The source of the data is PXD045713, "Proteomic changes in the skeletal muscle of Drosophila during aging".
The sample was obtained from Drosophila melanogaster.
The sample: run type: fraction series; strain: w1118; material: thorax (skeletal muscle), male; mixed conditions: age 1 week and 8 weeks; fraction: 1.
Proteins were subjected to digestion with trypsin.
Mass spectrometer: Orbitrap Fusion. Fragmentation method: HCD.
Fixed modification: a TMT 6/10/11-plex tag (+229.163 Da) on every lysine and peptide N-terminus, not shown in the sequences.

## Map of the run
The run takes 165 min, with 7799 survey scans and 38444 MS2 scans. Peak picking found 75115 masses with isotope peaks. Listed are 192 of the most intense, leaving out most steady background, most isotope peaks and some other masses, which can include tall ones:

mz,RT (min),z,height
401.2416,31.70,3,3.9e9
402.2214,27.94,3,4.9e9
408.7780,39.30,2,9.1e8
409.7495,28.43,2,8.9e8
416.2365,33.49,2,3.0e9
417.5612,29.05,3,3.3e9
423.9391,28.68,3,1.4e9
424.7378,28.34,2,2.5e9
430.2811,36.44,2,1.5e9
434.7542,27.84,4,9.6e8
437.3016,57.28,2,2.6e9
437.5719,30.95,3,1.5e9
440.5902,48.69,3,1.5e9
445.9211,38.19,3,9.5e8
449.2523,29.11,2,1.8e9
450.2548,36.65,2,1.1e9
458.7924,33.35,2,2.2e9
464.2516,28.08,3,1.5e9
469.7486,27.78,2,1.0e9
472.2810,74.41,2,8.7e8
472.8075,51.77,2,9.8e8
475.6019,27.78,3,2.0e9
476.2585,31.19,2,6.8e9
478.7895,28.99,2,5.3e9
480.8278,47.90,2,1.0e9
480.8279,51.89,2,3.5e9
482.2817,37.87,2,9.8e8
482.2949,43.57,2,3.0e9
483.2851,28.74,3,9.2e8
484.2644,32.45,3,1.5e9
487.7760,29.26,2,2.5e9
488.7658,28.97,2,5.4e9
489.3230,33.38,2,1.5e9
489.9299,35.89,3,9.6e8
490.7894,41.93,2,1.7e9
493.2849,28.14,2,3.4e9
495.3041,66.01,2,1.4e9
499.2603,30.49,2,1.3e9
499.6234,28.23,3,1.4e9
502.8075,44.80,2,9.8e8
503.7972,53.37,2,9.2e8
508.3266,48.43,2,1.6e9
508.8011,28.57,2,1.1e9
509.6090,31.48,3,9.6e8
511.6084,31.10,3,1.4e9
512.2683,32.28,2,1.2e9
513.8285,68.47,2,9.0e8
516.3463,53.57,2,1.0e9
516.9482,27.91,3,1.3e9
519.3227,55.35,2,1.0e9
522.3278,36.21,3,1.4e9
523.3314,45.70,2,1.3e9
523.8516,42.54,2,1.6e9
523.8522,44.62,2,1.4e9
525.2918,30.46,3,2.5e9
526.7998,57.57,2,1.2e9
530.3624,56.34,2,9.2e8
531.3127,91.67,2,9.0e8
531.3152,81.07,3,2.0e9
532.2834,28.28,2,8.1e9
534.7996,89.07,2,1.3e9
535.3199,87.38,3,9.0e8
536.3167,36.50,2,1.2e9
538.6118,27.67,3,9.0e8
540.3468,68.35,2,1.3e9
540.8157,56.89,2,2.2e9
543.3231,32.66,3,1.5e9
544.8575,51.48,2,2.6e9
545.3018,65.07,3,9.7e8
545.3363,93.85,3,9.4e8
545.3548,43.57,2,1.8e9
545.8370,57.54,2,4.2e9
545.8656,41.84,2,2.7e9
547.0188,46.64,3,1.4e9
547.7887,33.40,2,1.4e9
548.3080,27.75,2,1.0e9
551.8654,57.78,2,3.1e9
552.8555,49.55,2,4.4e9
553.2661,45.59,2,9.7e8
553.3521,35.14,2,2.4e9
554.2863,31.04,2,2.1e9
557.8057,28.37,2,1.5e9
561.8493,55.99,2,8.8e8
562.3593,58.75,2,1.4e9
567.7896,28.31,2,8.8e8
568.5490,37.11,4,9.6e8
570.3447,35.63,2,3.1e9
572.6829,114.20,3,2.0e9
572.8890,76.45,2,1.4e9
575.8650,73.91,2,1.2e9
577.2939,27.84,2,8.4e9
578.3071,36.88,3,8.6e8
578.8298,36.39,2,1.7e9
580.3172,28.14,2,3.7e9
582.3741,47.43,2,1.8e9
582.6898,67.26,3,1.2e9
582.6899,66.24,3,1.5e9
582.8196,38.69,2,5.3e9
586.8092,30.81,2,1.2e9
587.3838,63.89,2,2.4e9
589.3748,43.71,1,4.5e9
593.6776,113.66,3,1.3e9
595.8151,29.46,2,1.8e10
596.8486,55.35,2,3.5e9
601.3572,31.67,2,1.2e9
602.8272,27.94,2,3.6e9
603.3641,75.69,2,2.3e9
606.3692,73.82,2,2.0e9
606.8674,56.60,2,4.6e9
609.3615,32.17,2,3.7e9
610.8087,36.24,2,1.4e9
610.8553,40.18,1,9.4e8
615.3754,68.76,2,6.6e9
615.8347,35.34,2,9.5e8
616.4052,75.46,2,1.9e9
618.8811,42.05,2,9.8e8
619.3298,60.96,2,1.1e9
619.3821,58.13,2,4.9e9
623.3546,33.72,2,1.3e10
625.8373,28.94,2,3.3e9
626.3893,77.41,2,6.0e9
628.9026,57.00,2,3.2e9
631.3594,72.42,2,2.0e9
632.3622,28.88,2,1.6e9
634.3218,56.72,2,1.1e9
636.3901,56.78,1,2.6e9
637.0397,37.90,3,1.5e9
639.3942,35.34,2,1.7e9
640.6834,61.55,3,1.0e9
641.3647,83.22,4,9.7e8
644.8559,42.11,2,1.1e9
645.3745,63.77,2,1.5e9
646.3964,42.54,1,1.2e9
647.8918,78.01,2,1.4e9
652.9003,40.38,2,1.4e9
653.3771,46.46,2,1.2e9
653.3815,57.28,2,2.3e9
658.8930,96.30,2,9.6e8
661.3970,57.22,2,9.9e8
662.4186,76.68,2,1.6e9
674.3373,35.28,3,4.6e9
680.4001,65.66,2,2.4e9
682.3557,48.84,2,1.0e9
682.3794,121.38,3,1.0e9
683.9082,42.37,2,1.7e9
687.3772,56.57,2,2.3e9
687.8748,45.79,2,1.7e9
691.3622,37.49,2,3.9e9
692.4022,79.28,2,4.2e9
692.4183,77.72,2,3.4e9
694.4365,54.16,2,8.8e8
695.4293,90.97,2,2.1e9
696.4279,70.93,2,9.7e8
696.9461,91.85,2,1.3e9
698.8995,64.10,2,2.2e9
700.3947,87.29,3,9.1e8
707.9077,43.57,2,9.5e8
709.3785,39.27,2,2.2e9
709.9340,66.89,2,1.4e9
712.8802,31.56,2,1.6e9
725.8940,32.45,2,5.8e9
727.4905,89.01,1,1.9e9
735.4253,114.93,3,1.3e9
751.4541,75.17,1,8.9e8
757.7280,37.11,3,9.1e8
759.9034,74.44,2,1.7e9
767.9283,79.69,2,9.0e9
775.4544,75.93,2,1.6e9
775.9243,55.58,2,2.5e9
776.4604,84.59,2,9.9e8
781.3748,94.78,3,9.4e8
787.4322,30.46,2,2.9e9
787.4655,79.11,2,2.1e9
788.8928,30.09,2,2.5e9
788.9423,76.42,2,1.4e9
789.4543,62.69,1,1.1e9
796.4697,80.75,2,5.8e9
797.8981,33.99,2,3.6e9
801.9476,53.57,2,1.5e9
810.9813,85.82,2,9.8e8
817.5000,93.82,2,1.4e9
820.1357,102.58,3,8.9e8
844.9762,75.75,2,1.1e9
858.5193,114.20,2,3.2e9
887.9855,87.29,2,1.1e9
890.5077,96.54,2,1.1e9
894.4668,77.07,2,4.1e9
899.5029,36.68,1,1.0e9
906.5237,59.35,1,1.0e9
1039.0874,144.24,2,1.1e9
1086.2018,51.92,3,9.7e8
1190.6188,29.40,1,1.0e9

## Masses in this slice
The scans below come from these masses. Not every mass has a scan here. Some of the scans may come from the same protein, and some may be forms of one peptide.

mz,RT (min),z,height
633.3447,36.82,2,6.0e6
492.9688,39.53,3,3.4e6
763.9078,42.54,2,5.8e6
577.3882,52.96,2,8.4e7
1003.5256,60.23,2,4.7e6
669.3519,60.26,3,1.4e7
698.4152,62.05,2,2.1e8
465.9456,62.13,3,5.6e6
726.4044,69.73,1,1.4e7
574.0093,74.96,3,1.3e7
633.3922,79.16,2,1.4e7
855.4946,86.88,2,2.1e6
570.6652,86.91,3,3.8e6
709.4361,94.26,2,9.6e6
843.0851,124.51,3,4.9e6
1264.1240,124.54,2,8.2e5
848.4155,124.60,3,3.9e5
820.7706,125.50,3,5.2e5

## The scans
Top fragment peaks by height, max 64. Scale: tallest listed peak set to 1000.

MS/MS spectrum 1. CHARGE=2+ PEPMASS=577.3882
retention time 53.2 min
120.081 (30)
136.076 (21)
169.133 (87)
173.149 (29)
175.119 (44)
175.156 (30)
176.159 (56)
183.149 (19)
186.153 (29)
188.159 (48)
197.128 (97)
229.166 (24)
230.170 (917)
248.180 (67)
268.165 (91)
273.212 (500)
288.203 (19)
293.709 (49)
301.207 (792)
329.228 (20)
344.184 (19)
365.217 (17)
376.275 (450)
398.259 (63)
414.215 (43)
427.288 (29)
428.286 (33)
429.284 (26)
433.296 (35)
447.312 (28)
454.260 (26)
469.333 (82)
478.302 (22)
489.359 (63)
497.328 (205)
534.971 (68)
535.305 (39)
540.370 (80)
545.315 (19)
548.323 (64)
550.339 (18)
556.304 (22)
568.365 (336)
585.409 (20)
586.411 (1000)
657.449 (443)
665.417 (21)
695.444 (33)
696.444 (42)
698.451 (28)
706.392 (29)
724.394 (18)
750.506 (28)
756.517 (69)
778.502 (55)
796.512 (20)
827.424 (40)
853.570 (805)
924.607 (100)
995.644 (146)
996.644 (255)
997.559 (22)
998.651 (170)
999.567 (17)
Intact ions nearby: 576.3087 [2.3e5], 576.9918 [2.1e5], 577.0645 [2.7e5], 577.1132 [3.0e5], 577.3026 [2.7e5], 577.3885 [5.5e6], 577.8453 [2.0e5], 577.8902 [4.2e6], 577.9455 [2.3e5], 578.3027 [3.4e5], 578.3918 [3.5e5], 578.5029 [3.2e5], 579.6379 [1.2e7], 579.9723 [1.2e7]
Peak identities: {"int. PV-CO": 169.13, "int. PV": 197.13, "tag ion": 230.17, "int. PVA": 268.17, "a1": 273.21, "b1": 301.21, "y4 2+": 329.23, "int. PVAP": 365.22, "y1": 376.28, "b2": 398.26, "y6 2+": 427.29, "a3": 469.33, "int. PVAPI": 478.30, "y2": 489.36, "b3": 497.33, "a4": 540.37, "b4": 568.37, "y3": 586.41, "y4": 657.45, "b5": 665.42, "a6": 750.51, "y5": 756.52, "b6": 778.50, "y6": 853.57}
Assignment: APVAPIK
Certainty: almost certain
Other contenders: none
From: Aurora kinase (aurA, Q27393)

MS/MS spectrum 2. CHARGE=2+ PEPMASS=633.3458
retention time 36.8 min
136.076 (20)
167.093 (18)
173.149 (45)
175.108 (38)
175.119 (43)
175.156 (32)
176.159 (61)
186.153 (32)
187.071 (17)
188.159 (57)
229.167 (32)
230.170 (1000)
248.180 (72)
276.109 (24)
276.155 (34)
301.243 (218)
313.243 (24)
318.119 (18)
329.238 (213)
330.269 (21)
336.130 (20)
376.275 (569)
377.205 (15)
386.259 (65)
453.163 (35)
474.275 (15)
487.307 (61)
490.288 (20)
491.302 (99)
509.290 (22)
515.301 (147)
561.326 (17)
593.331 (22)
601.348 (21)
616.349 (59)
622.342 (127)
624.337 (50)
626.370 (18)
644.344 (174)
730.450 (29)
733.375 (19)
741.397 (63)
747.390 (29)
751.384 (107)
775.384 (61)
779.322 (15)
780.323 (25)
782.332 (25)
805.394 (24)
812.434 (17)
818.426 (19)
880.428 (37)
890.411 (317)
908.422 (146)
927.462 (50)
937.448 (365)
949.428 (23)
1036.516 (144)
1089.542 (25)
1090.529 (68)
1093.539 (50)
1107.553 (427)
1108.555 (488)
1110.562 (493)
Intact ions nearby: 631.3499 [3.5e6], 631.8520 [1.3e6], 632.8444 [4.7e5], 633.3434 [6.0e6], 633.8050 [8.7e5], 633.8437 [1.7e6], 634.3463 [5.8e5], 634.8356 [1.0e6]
Peak identities: {"tag ion": 230.17, "a1": 301.24, "b1": 329.24, "y1": 376.28, "b2": 386.26, "y2-NH3": 474.28, "a3": 487.31, "y2": 491.30, "b3": 515.30, "a4": 616.35, "y3": 622.34, "precursor-H2O 2+": 624.34, "b4": 644.34, "y4-H2O": 733.38, "a5": 747.39, "y4": 751.38, "b5": 775.38, "y5": 880.43, "b6": 890.41, "y6": 937.45}
Assignment: VGEEMDK
Certainty: almost certain
Other contenders: none
From: Probable cytochrome P450 6a17 (Cyp6a17, Q9V770)

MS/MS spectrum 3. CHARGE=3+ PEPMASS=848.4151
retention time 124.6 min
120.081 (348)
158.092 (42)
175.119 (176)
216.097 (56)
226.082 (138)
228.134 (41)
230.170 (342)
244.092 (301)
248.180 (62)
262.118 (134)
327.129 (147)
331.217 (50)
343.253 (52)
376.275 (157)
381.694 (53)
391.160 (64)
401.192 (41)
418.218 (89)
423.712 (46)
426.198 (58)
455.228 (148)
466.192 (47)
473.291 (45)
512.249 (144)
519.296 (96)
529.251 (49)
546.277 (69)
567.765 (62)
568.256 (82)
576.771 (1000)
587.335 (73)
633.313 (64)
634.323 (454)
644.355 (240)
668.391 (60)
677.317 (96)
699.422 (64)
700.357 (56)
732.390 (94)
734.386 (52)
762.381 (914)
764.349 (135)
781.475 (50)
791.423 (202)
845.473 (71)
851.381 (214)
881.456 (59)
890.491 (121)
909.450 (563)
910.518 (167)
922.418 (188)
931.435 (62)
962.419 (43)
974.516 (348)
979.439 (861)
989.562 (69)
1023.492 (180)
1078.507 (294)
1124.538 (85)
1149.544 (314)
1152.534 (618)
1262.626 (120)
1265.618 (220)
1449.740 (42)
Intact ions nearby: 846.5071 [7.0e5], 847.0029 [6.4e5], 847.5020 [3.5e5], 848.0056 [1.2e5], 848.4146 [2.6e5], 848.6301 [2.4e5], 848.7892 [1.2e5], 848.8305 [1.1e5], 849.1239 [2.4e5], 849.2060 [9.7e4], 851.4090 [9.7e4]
Peak identities: {"F immonium": 120.08, "y1-NH3": 158.09, "y1": 175.12, "int. GAS": 216.10, "int. AVG": 228.13, "tag ion": 230.17, "b1": 331.22, "int. DQF": 391.16, "y3-NH3": 401.19, "y3": 418.22, "b3": 519.30, "y4-NH3": 529.25, "y4": 546.28, "b4": 634.32, "a5": 734.39, "b5": 762.38, "a6": 881.46, "b6": 909.45, "y9-CH4SO": 931.44, "b7": 1023.49, "a8": 1124.54, "b8": 1152.53, "b9": 1265.62, "b11": 1449.74}
Assignment: TSTDQFNELLAVGASSM(+15.99)QGWR
Certainty: almost certain
Other contenders: none
From: Probable protein phosphatase CG10417 (CG10417, Q7K4Q5)

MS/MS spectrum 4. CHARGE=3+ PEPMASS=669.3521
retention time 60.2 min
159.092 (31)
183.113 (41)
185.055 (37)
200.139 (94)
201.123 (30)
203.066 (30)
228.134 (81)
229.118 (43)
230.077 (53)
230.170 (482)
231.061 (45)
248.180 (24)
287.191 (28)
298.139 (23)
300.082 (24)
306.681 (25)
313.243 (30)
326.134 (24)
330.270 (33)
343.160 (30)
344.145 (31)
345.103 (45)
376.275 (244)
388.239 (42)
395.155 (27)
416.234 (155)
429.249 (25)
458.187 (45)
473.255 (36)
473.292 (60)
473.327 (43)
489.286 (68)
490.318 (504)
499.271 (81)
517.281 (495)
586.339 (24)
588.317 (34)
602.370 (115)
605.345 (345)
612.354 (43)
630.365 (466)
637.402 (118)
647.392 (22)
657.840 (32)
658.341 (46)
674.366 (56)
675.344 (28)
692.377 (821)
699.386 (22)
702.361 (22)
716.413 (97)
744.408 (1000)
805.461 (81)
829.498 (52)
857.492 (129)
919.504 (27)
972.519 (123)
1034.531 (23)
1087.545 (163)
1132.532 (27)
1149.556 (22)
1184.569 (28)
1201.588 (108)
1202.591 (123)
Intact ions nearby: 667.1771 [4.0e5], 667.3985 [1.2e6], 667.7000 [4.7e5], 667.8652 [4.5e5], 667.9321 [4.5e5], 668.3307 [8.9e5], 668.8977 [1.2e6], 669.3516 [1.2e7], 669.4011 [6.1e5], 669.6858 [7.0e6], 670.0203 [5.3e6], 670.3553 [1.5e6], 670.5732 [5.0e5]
Peak identities: {"int. LS-H2O": 183.11, "int. SD-H2O": 185.06, "int. LN-CO": 200.14, "int. LS": 201.12, "int. SD": 203.07, "int. LN": 228.13, "int. ID": 229.12, "int. DN": 230.08, "tag ion": 230.17, "int. DD": 231.06, "b1": 287.19, "int. NID": 343.16, "int. IDD": 344.15, "int. DDN": 345.10, "y1": 376.28, "a2": 388.24, "b2": 416.23, "int. NIDD": 458.19, "y2-NH3": 473.29, "a3": 489.29, "y2": 490.32, "b3-H2O": 499.27, "b3": 517.28, "y3-NH3": 588.32, "a4": 602.37, "y3": 605.35, "b4-H2O": 612.35, "b4": 630.37, "y4-H2O": 674.37, "y4-NH3": 675.34, "y4": 692.38, "a5": 716.41, "b5": 744.41, "y5": 805.46, "a6": 829.50, "b6": 857.49, "y6": 919.50, "b7": 972.52, "y7": 1034.53, "b8": 1087.55, "y8-NH3": 1132.53, "y8": 1149.56, "b9-NH3": 1184.57, "b9": 1201.59, "b9 13C": 1202.59}
Assignment: GETLNIDDNLSDNK
Certainty: almost certain
Other contenders: none
From: Ubiquitin carboxyl-terminal hydrolase Usp2 (Usp2, Q8IQ27)

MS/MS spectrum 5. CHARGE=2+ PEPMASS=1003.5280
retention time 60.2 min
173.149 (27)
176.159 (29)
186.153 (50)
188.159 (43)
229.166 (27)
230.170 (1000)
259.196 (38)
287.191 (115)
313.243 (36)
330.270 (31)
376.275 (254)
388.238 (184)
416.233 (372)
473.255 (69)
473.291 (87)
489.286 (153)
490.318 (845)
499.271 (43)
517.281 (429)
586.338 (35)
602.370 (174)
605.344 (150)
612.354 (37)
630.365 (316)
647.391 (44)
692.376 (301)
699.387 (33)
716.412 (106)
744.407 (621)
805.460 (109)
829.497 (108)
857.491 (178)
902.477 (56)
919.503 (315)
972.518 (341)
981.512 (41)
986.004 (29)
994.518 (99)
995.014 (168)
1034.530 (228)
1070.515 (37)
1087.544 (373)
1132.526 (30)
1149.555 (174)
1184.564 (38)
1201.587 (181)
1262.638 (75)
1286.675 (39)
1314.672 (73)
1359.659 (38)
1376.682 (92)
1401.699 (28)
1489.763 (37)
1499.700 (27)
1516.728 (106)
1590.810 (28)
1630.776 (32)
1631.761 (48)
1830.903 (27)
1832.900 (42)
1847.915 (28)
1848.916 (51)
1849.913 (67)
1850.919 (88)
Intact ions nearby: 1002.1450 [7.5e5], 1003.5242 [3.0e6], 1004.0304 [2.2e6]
Same neutral mass as scan 4, at another charge and at about the same time. Shared peaks include that scan's y1, y2, y3, y4, y5, y6, y7 and y8.
Peak identities: {"tag ion": 230.17, "a1": 259.20, "b1": 287.19, "y1": 376.28, "a2": 388.24, "b2": 416.23, "y2-NH3": 473.29, "a3": 489.29, "y2": 490.32, "b3-H2O": 499.27, "b3": 517.28, "a4": 602.37, "y3": 605.34, "b4-H2O": 612.35, "b4": 630.37, "y4": 692.38, "a5": 716.41, "b5": 744.41, "y5": 805.46, "a6": 829.50, "b6": 857.49, "y6-NH3": 902.48, "y6": 919.50, "b7": 972.52, "precursor-H2O 2+": 994.52, "precursor-NH3 2+": 995.01, "y7": 1034.53, "b8-NH3": 1070.52, "b8": 1087.54, "y8-NH3": 1132.53, "y8": 1149.56, "b9-NH3": 1184.56, "b9": 1201.59, "y9": 1262.64, "a10": 1286.68, "b10": 1314.67, "y10-NH3": 1359.66, "y10": 1376.68, "b11": 1401.70, "y11": 1489.76, "b12-NH3": 1499.70, "b12": 1516.73, "y12": 1590.81, "b13": 1630.78}
Assignment: GETLNIDDNLSDNK
Certainty: almost certain
Other contenders: none
From: Ubiquitin carboxyl-terminal hydrolase Usp2 (Usp2, Q8IQ27)

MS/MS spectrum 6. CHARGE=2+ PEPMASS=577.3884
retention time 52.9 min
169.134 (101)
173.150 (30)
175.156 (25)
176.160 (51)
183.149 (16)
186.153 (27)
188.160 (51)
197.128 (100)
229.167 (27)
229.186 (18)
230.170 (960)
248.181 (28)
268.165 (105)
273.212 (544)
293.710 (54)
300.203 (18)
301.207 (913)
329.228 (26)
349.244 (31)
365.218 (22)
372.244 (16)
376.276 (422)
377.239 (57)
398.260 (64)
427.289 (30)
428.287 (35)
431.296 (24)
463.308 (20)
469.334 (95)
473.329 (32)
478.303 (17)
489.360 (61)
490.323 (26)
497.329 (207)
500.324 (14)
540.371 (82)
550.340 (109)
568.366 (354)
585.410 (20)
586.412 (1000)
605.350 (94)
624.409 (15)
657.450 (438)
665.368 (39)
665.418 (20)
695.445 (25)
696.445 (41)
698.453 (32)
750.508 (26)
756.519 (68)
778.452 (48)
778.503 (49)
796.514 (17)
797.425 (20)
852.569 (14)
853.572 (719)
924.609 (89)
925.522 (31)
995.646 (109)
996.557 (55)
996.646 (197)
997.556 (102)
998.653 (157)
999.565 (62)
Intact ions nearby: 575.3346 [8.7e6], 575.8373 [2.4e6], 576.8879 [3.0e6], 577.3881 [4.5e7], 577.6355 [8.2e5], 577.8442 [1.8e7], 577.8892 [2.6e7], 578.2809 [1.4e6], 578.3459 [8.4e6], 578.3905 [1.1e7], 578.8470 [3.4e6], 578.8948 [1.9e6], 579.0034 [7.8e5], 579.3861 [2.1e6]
Same precursor as scan 1 and at about the same time. Shared peaks include that scan's y1, y2, y3, y4, y4 2+, y5, y6 and y6 2+.
Peak identities: {"int. PV-CO": 169.13, "int. PV": 197.13, "tag ion": 230.17, "int. PVA": 268.17, "a1": 273.21, "b1": 301.21, "y4 2+": 329.23, "int. PVAP": 365.22, "y1": 376.28, "b2": 398.26, "y6 2+": 427.29, "a3": 469.33, "int. PVAPI": 478.30, "y2": 489.36, "b3": 497.33, "a4": 540.37, "b4": 568.37, "y3": 586.41, "y4": 657.45, "b5": 665.42, "a6": 750.51, "y5": 756.52, "b6": 778.50, "y6": 853.57}
Assignment: APVAPIK
Certainty: almost certain
Other contenders: none
From: Aurora kinase (aurA, Q27393)

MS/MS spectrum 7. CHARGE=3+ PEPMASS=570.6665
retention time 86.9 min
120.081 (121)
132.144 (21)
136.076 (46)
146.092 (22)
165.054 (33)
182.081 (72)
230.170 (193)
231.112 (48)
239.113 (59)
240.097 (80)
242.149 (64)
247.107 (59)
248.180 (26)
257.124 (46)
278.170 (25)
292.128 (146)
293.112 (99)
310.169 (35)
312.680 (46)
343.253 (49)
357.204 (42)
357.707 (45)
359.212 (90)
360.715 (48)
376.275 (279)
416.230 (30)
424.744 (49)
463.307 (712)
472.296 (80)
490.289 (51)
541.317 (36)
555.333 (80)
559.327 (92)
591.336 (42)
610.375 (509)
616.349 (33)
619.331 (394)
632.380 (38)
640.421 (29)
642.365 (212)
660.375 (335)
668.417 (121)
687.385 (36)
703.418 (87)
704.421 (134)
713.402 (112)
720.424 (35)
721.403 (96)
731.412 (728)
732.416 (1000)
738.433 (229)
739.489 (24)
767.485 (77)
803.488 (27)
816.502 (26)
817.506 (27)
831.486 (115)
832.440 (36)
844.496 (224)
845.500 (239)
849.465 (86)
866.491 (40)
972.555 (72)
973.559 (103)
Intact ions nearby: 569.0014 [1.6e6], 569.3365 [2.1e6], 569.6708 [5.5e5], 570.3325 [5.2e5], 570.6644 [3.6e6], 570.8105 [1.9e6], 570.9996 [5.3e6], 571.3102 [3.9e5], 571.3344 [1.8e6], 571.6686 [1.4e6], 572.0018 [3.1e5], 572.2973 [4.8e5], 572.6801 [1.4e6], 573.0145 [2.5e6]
Peak identities: {"F immonium": 120.08, "tag ion": 230.17, "int. LQ": 242.15, "int. QQ": 257.12, "b1": 359.21, "y4-H2O 2+": 360.72, "y1": 376.28, "y5-H2O 2+": 424.74, "y2": 463.31, "b2": 472.30, "y6 2+": 490.29, "b3-H2O": 541.32, "b3": 559.33, "y3": 610.38, "a4": 632.38, "b4-H2O": 642.37, "b4": 660.38, "a5": 703.42, "b5-H2O": 713.40, "y4-H2O": 720.42, "y4-NH3": 721.40, "b5": 731.41, "y4": 738.43, "a6": 816.50, "a6 13C": 817.51, "b6": 844.50, "b6 13C": 845.50, "y5-NH3": 849.47, "y5": 866.49, "b7": 972.56}
Assignment: ELSTALQQFSK
Certainty: almost certain
Other contenders: none
From: Probable enoyl-CoA hydratase, mitochondrial (Echs1, Q7JR58)

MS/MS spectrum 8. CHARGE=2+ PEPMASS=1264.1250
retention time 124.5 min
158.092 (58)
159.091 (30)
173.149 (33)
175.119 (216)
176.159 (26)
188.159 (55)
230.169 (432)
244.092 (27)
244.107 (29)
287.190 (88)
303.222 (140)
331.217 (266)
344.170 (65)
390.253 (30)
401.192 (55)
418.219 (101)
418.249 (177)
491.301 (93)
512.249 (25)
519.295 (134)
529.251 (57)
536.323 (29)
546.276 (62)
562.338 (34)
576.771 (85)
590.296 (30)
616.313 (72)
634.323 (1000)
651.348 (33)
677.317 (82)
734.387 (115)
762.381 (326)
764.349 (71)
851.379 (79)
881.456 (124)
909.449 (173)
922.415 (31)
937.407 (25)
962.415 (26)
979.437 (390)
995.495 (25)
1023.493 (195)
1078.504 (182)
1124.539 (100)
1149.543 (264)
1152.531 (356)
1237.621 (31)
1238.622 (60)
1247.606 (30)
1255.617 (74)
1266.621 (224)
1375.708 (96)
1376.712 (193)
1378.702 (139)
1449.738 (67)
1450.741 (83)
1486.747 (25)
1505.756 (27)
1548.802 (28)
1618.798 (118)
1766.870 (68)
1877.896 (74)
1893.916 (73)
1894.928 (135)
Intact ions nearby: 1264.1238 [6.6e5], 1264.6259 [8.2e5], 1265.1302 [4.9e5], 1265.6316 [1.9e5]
Relative to scan 3, the neutral mass is about 15.99 Da lighter. Shared peaks include scan 3's b5, b6, b7, b8, b11, y1, y3 and y4.
Peak identities: {"y1-NH3": 158.09, "W immonium": 159.09, "y1": 175.12, "tag ion": 230.17, "int. DQ": 244.09, "int. GW": 244.11, "a1": 303.22, "b1": 331.22, "y2-NH3": 344.17, "a2": 390.25, "y3-NH3": 401.19, "y3": 418.22, "b2": 418.25, "a3": 491.30, "b3": 519.30, "y4-NH3": 529.25, "y4": 546.28, "b4-H2O": 616.31, "b4": 634.32, "y5": 677.32, "a5": 734.39, "b5": 762.38, "y6": 764.35, "y7": 851.38, "a6": 881.46, "b6": 909.45, "y8": 922.42, "y9-NH3": 962.42, "y9": 979.44, "a7": 995.50, "b7": 1023.49, "y10": 1078.50, "a8": 1124.54, "y11": 1149.54, "b8": 1152.53, "b9-H2O": 1247.61, "precursor-NH3 2+": 1255.62, "y13": 1375.71, "b10": 1378.70, "b11": 1449.74, "b11 13C": 1450.74, "y14-H2O": 1486.75, "b12": 1548.80, "y15": 1618.80, "y17": 1893.92, "y17 13C": 1894.93}
Assignment: TSTDQFNELLAVGASSMQGWR
Certainty: almost certain
Other contenders: none
From: Probable protein phosphatase CG10417 (CG10417, Q7K4Q5)

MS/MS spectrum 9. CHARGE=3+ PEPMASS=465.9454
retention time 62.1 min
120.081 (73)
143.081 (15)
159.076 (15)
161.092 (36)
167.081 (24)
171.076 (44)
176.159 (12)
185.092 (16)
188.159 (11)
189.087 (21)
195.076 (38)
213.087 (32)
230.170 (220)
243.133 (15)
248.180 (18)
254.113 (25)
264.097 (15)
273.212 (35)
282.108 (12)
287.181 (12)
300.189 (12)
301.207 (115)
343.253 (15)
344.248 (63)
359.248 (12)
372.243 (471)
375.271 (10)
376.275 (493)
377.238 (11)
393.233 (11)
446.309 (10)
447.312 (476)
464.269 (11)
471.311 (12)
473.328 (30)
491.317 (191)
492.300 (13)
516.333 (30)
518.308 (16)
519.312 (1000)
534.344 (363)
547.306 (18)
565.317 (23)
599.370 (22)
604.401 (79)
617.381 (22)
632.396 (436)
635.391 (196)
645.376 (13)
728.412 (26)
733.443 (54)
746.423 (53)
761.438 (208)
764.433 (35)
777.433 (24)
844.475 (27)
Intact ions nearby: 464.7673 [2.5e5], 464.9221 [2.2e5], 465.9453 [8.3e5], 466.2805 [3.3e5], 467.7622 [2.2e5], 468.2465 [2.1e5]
Peak identities: {"F immonium": 120.08, "int. SA": 159.08, "int. TS-CO": 161.09, "int. TS-H2O": 171.08, "int. TS": 189.09, "tag ion": 230.17, "int. LE": 243.13, "a1": 273.21, "b1": 301.21, "a2": 344.25, "y1-NH3": 359.25, "b2": 372.24, "y1": 376.28, "y2": 447.31, "a3": 491.32, "y3-H2O": 516.33, "b3": 519.31, "y3": 534.34, "a4": 604.40, "y4-H2O": 617.38, "b4": 632.40, "y4": 635.39, "a5": 733.44, "y5-H2O": 746.42, "b5": 761.44, "y5": 764.43, "b6-H2O": 844.48}
Assignment: AAFLETSAK
Certainty: almost certain
Other contenders: none
From: GTP-binding protein Rheb homolog (Rheb, Q9VND8)

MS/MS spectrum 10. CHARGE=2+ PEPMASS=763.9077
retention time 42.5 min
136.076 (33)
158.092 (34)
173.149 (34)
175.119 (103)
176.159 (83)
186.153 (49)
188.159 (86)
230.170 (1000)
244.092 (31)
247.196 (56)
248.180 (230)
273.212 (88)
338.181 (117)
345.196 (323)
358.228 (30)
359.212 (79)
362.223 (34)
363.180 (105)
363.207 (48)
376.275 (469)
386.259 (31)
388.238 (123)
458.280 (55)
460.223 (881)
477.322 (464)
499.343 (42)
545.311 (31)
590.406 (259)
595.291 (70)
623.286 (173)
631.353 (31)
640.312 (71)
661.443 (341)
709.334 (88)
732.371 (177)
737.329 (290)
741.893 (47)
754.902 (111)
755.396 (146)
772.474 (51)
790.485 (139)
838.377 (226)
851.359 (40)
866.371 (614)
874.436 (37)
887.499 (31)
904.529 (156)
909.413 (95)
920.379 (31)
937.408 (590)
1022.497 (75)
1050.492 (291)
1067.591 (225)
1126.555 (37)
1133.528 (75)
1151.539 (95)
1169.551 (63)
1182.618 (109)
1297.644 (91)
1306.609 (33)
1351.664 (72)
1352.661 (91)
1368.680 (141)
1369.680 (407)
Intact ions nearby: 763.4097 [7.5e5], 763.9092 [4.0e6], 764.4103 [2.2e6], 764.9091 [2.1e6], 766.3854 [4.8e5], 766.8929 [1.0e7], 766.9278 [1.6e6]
Peak identities: {"Y immonium": 136.08, "tag ion": 230.17, "int. NE": 244.09, "b1": 345.20, "y1": 376.28, "b2": 460.22, "y2": 477.32, "y3": 590.41, "a3": 595.29, "b3": 623.29, "y4": 661.44, "a4": 709.33, "b4": 737.33, "precursor-H2O 2+": 754.90, "precursor-NH3 2+": 755.40, "y5-H2O": 772.47, "y5": 790.49, "a5": 838.38, "b5": 866.37, "y6-NH3": 887.50, "y6": 904.53, "a6": 909.41, "b6-NH3": 920.38, "b6": 937.41, "a7": 1022.50, "b7": 1050.49, "y7": 1067.59, "b8-H2O": 1133.53, "b8": 1151.54, "y8": 1182.62}
Assignment: DDYNEALTK
Certainty: almost certain
Other contenders: none
From: GH16429p (RagC-D, Q7K519)

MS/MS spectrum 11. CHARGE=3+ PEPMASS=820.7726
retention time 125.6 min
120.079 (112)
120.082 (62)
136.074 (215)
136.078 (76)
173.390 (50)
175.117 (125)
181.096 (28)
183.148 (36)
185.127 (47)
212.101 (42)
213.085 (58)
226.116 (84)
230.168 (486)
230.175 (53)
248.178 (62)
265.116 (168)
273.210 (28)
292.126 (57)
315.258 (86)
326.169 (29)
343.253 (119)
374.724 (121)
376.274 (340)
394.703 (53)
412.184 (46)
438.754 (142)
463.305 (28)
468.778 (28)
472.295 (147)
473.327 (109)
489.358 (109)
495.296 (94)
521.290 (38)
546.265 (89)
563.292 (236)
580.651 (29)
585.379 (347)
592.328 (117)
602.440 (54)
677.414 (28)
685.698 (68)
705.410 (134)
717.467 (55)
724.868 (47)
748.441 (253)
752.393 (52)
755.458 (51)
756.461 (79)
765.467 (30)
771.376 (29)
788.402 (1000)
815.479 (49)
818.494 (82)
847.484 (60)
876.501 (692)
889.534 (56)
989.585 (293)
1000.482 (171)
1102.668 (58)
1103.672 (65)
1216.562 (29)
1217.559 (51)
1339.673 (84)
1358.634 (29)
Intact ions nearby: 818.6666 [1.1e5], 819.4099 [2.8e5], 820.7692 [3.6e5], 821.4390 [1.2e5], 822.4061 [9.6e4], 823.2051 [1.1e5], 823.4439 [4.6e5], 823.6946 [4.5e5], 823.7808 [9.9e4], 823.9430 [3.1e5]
Peak identities: {"Y immonium": 136.07, "y1": 175.12, "int. LA": 185.13, "int. PD": 213.09, "int. PQ": 226.12, "tag ion": 230.17, "int. YQ": 292.13, "a1": 315.26, "b1": 343.25, "y6 2+": 394.70, "b2": 472.30, "y4-NH3": 546.27, "y4": 563.29, "b3": 585.38, "b4": 748.44, "y6-NH3": 771.38, "y6": 788.40, "b5": 876.50, "b6": 989.59, "y8": 1000.48, "b7": 1102.67, "b7 13C": 1103.67, "y10": 1216.56, "y12": 1358.63}
Assignment: LELYQILAASEPDPQPYQR
Certainty: almost certain
Other contenders: none
From: IA-2 protein tyrosine phosphatase, isoform C (IA-2, Q9VPV8)

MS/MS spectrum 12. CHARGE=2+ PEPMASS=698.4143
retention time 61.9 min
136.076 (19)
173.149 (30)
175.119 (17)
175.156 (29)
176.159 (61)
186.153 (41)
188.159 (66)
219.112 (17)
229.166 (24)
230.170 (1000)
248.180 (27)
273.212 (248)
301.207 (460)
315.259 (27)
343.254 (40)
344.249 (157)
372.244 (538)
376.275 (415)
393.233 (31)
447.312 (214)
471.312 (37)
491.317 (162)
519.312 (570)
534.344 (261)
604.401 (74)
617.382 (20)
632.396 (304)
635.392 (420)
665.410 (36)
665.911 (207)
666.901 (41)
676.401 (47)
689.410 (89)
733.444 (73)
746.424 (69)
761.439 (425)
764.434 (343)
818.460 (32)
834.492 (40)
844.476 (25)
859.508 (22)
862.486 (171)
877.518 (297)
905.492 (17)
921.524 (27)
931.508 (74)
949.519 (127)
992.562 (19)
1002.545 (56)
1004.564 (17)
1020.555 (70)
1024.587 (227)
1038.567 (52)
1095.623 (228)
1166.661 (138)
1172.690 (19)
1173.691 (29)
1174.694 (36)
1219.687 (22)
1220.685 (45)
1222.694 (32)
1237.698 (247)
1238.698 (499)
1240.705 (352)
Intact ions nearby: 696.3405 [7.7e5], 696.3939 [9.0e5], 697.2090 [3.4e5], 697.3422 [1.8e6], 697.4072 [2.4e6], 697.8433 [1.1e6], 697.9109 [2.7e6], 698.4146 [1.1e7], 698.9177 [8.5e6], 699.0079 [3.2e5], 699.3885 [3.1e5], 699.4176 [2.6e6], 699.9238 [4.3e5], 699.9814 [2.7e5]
Same neutral mass as scan 9, in a different charge state and at about the same time. Recurring here: scan 9's b3, b4, b5, y1, y2, y3, y4 and y5.
Peak identities: {"int. AF": 219.11, "tag ion": 230.17, "a1": 273.21, "b1": 301.21, "a2": 344.25, "b2": 372.24, "y1": 376.28, "y2": 447.31, "a3": 491.32, "b3": 519.31, "y3": 534.34, "a4": 604.40, "y4-H2O": 617.38, "b4": 632.40, "y4": 635.39, "precursor-H2O 2+": 689.41, "a5": 733.44, "y5-H2O": 746.42, "b5": 761.44, "y5": 764.43, "a6": 834.49, "b6-H2O": 844.48, "y6-H2O": 859.51, "b6": 862.49, "y6": 877.52, "a7": 921.52, "b7-H2O": 931.51, "b7": 949.52, "a8": 992.56, "b8-H2O": 1002.55, "b8": 1020.56, "y7": 1024.59, "y8": 1095.62}
Assignment: AAFLETSAK
Certainty: almost certain
Other contenders: none
From: GTP-binding protein Rheb homolog (Rheb, Q9VND8)

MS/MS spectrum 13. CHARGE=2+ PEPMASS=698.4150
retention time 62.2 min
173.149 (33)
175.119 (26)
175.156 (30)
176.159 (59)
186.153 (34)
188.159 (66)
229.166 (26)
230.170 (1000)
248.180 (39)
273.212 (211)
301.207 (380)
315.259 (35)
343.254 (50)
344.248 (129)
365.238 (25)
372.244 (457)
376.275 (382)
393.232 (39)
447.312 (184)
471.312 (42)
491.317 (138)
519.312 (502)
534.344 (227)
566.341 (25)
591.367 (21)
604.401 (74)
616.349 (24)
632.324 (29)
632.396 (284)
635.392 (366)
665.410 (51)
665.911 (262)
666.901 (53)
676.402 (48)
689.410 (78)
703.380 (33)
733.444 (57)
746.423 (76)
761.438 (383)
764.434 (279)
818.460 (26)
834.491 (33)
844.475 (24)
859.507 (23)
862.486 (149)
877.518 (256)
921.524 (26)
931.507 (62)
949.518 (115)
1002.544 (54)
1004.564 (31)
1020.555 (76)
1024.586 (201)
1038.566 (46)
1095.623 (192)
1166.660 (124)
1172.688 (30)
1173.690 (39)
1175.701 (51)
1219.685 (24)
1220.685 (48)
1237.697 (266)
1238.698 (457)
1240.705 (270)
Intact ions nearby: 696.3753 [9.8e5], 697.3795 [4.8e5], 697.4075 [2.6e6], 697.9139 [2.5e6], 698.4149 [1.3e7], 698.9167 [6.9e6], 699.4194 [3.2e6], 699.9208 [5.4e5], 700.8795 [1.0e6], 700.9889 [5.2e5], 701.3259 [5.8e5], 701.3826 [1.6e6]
Same neutral mass as scan 9, at another charge and at about the same time. The peaks in common include that scan's b3, b4, b5, y1, y2, y3, y4 and y5.
Peak identities: {"tag ion": 230.17, "a1": 273.21, "b1": 301.21, "a2": 344.25, "b2": 372.24, "y1": 376.28, "y2": 447.31, "a3": 491.32, "b3": 519.31, "y3": 534.34, "a4": 604.40, "b4": 632.40, "y4": 635.39, "precursor-H2O 2+": 689.41, "a5": 733.44, "y5-H2O": 746.42, "b5": 761.44, "y5": 764.43, "a6": 834.49, "b6-H2O": 844.48, "y6-H2O": 859.51, "b6": 862.49, "y6": 877.52, "a7": 921.52, "b7-H2O": 931.51, "b7": 949.52, "b8-H2O": 1002.54, "b8": 1020.56, "y7": 1024.59, "y8": 1095.62}
Assignment: AAFLETSAK
Certainty: almost certain
Other contenders: none
From: GTP-binding protein Rheb homolog (Rheb, Q9VND8)

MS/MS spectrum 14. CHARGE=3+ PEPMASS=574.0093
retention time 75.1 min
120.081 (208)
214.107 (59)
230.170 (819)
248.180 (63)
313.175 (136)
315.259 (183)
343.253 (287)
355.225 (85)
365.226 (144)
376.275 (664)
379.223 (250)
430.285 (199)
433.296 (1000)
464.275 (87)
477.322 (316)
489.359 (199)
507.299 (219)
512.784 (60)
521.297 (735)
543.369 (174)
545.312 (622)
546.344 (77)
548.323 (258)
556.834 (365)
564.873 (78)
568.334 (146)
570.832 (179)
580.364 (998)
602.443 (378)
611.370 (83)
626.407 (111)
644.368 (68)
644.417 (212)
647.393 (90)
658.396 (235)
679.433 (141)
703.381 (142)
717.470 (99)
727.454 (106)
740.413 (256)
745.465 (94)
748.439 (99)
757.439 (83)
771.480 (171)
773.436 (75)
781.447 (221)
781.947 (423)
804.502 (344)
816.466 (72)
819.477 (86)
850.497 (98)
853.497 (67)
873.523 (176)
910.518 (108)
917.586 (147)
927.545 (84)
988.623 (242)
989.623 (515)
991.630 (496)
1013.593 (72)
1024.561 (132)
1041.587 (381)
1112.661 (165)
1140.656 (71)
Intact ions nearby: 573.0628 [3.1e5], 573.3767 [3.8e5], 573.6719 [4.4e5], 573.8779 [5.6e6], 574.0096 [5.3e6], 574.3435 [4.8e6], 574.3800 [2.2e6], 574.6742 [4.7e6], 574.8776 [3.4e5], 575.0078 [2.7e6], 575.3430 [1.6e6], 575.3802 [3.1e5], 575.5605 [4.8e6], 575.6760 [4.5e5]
Peak identities: {"F immonium": 120.08, "tag ion": 230.17, "a1": 315.26, "b1": 343.25, "y1": 376.28, "b4 2+": 379.22, "y2": 433.30, "b6 2+": 464.28, "b7-NH3 2+": 512.78, "b7 2+": 521.30, "precursor-NH3 3+": 568.33, "b8 2+": 570.83, "y3": 580.36, "b3-NH3": 611.37, "b9 2+": 644.37, "y4": 679.43, "b4-NH3": 740.41, "b4": 757.44, "y6": 850.50, "b5-NH3": 853.50, "b6-NH3": 910.52, "b6": 927.55, "a7": 1013.59, "b7-NH3": 1024.56, "b7": 1041.59, "a8": 1112.66, "b8": 1140.66}
Assignment: LREEIGNVFGK
Certainty: almost certain
Other contenders: none
From: Probable cytochrome P450 6a17 (Cyp6a17, Q9V770)

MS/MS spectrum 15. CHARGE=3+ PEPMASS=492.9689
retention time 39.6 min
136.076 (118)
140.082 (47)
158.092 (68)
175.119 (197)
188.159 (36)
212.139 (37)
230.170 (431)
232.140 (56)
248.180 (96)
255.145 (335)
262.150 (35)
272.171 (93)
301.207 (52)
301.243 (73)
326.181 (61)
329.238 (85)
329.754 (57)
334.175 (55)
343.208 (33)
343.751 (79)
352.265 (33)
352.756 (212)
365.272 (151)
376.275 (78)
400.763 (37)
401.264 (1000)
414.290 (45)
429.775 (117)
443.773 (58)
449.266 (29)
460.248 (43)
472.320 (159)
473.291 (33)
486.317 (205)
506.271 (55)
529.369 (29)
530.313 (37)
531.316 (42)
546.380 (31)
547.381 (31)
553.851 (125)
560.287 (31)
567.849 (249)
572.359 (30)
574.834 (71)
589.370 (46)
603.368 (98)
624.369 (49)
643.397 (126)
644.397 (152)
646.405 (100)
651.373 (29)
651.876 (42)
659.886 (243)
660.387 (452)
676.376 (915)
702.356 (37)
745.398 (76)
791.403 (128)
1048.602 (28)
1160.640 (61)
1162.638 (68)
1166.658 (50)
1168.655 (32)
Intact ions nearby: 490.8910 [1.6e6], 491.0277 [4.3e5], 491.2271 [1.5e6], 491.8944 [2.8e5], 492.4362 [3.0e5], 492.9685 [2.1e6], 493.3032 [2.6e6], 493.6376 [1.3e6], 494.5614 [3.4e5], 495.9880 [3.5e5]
Peak identities: {"Y immonium": 136.08, "y1-NH3": 158.09, "y1": 175.12, "tag ion": 230.17, "y2-NH3": 255.15, "y2": 272.17, "a1": 301.24, "y3-NH3": 326.18, "b1": 329.24, "int. GIY": 334.18, "y3": 343.21, "b2 2+": 343.75, "b3 2+": 401.26, "b4 2+": 429.78, "int. KD": 473.29, "b5 2+": 486.32, "y4": 506.27, "int. KDG": 530.31, "b6 2+": 567.85, "y8 2+": 574.83, "b7 2+": 603.37, "int. KDGI": 643.40, "y6": 676.38, "y7": 791.40}
Assignment: VKDGIYAPR
Certainty: almost certain
Other contenders: none
From: Reticulocalbin-3 (CG9112, Q7K1W8)

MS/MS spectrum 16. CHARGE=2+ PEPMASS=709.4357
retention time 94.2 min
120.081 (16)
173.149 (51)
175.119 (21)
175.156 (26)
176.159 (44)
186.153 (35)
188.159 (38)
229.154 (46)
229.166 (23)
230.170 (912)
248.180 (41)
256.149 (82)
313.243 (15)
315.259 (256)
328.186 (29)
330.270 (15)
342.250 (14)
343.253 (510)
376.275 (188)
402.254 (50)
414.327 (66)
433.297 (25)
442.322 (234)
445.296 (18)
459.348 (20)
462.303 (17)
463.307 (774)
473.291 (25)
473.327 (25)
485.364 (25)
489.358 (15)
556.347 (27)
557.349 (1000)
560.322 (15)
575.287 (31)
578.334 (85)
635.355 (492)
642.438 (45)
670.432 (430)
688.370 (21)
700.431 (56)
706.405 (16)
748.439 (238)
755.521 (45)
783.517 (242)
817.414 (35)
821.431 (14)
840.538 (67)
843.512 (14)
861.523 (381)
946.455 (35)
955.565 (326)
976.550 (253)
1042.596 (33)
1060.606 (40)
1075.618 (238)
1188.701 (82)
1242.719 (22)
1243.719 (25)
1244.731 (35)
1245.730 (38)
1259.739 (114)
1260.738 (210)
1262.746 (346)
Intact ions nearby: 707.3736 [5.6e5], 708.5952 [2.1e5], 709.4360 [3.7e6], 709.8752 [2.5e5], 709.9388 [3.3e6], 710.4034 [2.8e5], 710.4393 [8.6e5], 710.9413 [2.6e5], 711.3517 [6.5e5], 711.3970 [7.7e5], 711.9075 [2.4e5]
Peak identities: {"tag ion": 230.17, "a1": 315.26, "int. VDL": 328.19, "b1": 343.25, "y1": 376.28, "a2": 414.33, "b2": 442.32, "y2-H2O": 445.30, "y2": 463.31, "b3": 557.35, "y3-H2O": 560.32, "y3": 578.33, "y4": 635.36, "a4": 642.44, "b4": 670.43, "precursor-H2O 2+": 700.43, "y5": 748.44, "a5": 755.52, "b5": 783.52, "b6": 840.54, "y6-H2O": 843.51, "y6": 861.52, "b7": 955.57, "y7": 976.55, "b8": 1042.60, "y8": 1075.62}
Assignment: LVDLIGDSK
Certainty: almost certain
Other contenders: none
From: RE14563p (Q6GKZ8)

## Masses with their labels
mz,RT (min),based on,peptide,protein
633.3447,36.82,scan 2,VGEEMDK,Cyp6a17
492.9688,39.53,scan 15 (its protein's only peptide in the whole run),VKDGIYAPR,Reticulocalbin-3 (Q7K1W8) (rests on one peptide)
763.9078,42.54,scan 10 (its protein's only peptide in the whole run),DDYNEALTK,RagC-D (rests on one peptide)
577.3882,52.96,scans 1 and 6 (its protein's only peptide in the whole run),APVAPIK,aurA (rests on one peptide)
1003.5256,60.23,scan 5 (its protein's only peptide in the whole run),GETLNIDDNLSDNK,Usp2 (rests on one peptide)
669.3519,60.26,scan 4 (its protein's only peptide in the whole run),GETLNIDDNLSDNK,Usp2 (rests on one peptide)
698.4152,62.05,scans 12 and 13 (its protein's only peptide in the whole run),AAFLETSAK,Rheb (rests on one peptide)
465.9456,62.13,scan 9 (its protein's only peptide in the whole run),AAFLETSAK,Rheb (rests on one peptide)
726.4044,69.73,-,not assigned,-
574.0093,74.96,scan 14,LREEIGNVFGK,Cyp6a17
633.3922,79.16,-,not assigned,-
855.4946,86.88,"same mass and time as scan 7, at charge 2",ELSTALQQFSK,Echs1
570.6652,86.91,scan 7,ELSTALQQFSK,Echs1
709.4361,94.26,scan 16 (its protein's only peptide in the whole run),LVDLIGDSK,RE14563p (Q6GKZ8) (rests on one peptide)
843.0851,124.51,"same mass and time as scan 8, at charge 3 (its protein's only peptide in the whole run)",TSTDQFNELLAVGASSMQGWR,CG10417 (rests on one peptide)
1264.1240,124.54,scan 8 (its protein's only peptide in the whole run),TSTDQFNELLAVGASSMQGWR,CG10417 (rests on one peptide)
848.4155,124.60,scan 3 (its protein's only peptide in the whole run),TSTDQFNELLAVGASSM(+15.99)QGWR,CG10417 (rests on one peptide)
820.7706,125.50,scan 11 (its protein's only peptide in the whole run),LELYQILAASEPDPQPYQR,IA-2 (rests on one peptide)

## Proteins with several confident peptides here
- Scans 2 and 14: 2 peptides of Probable cytochrome P450 6a17 (Cyp6a17, Q9V770). These scans cover residues 151-157 and 330-340 of its 501 residues.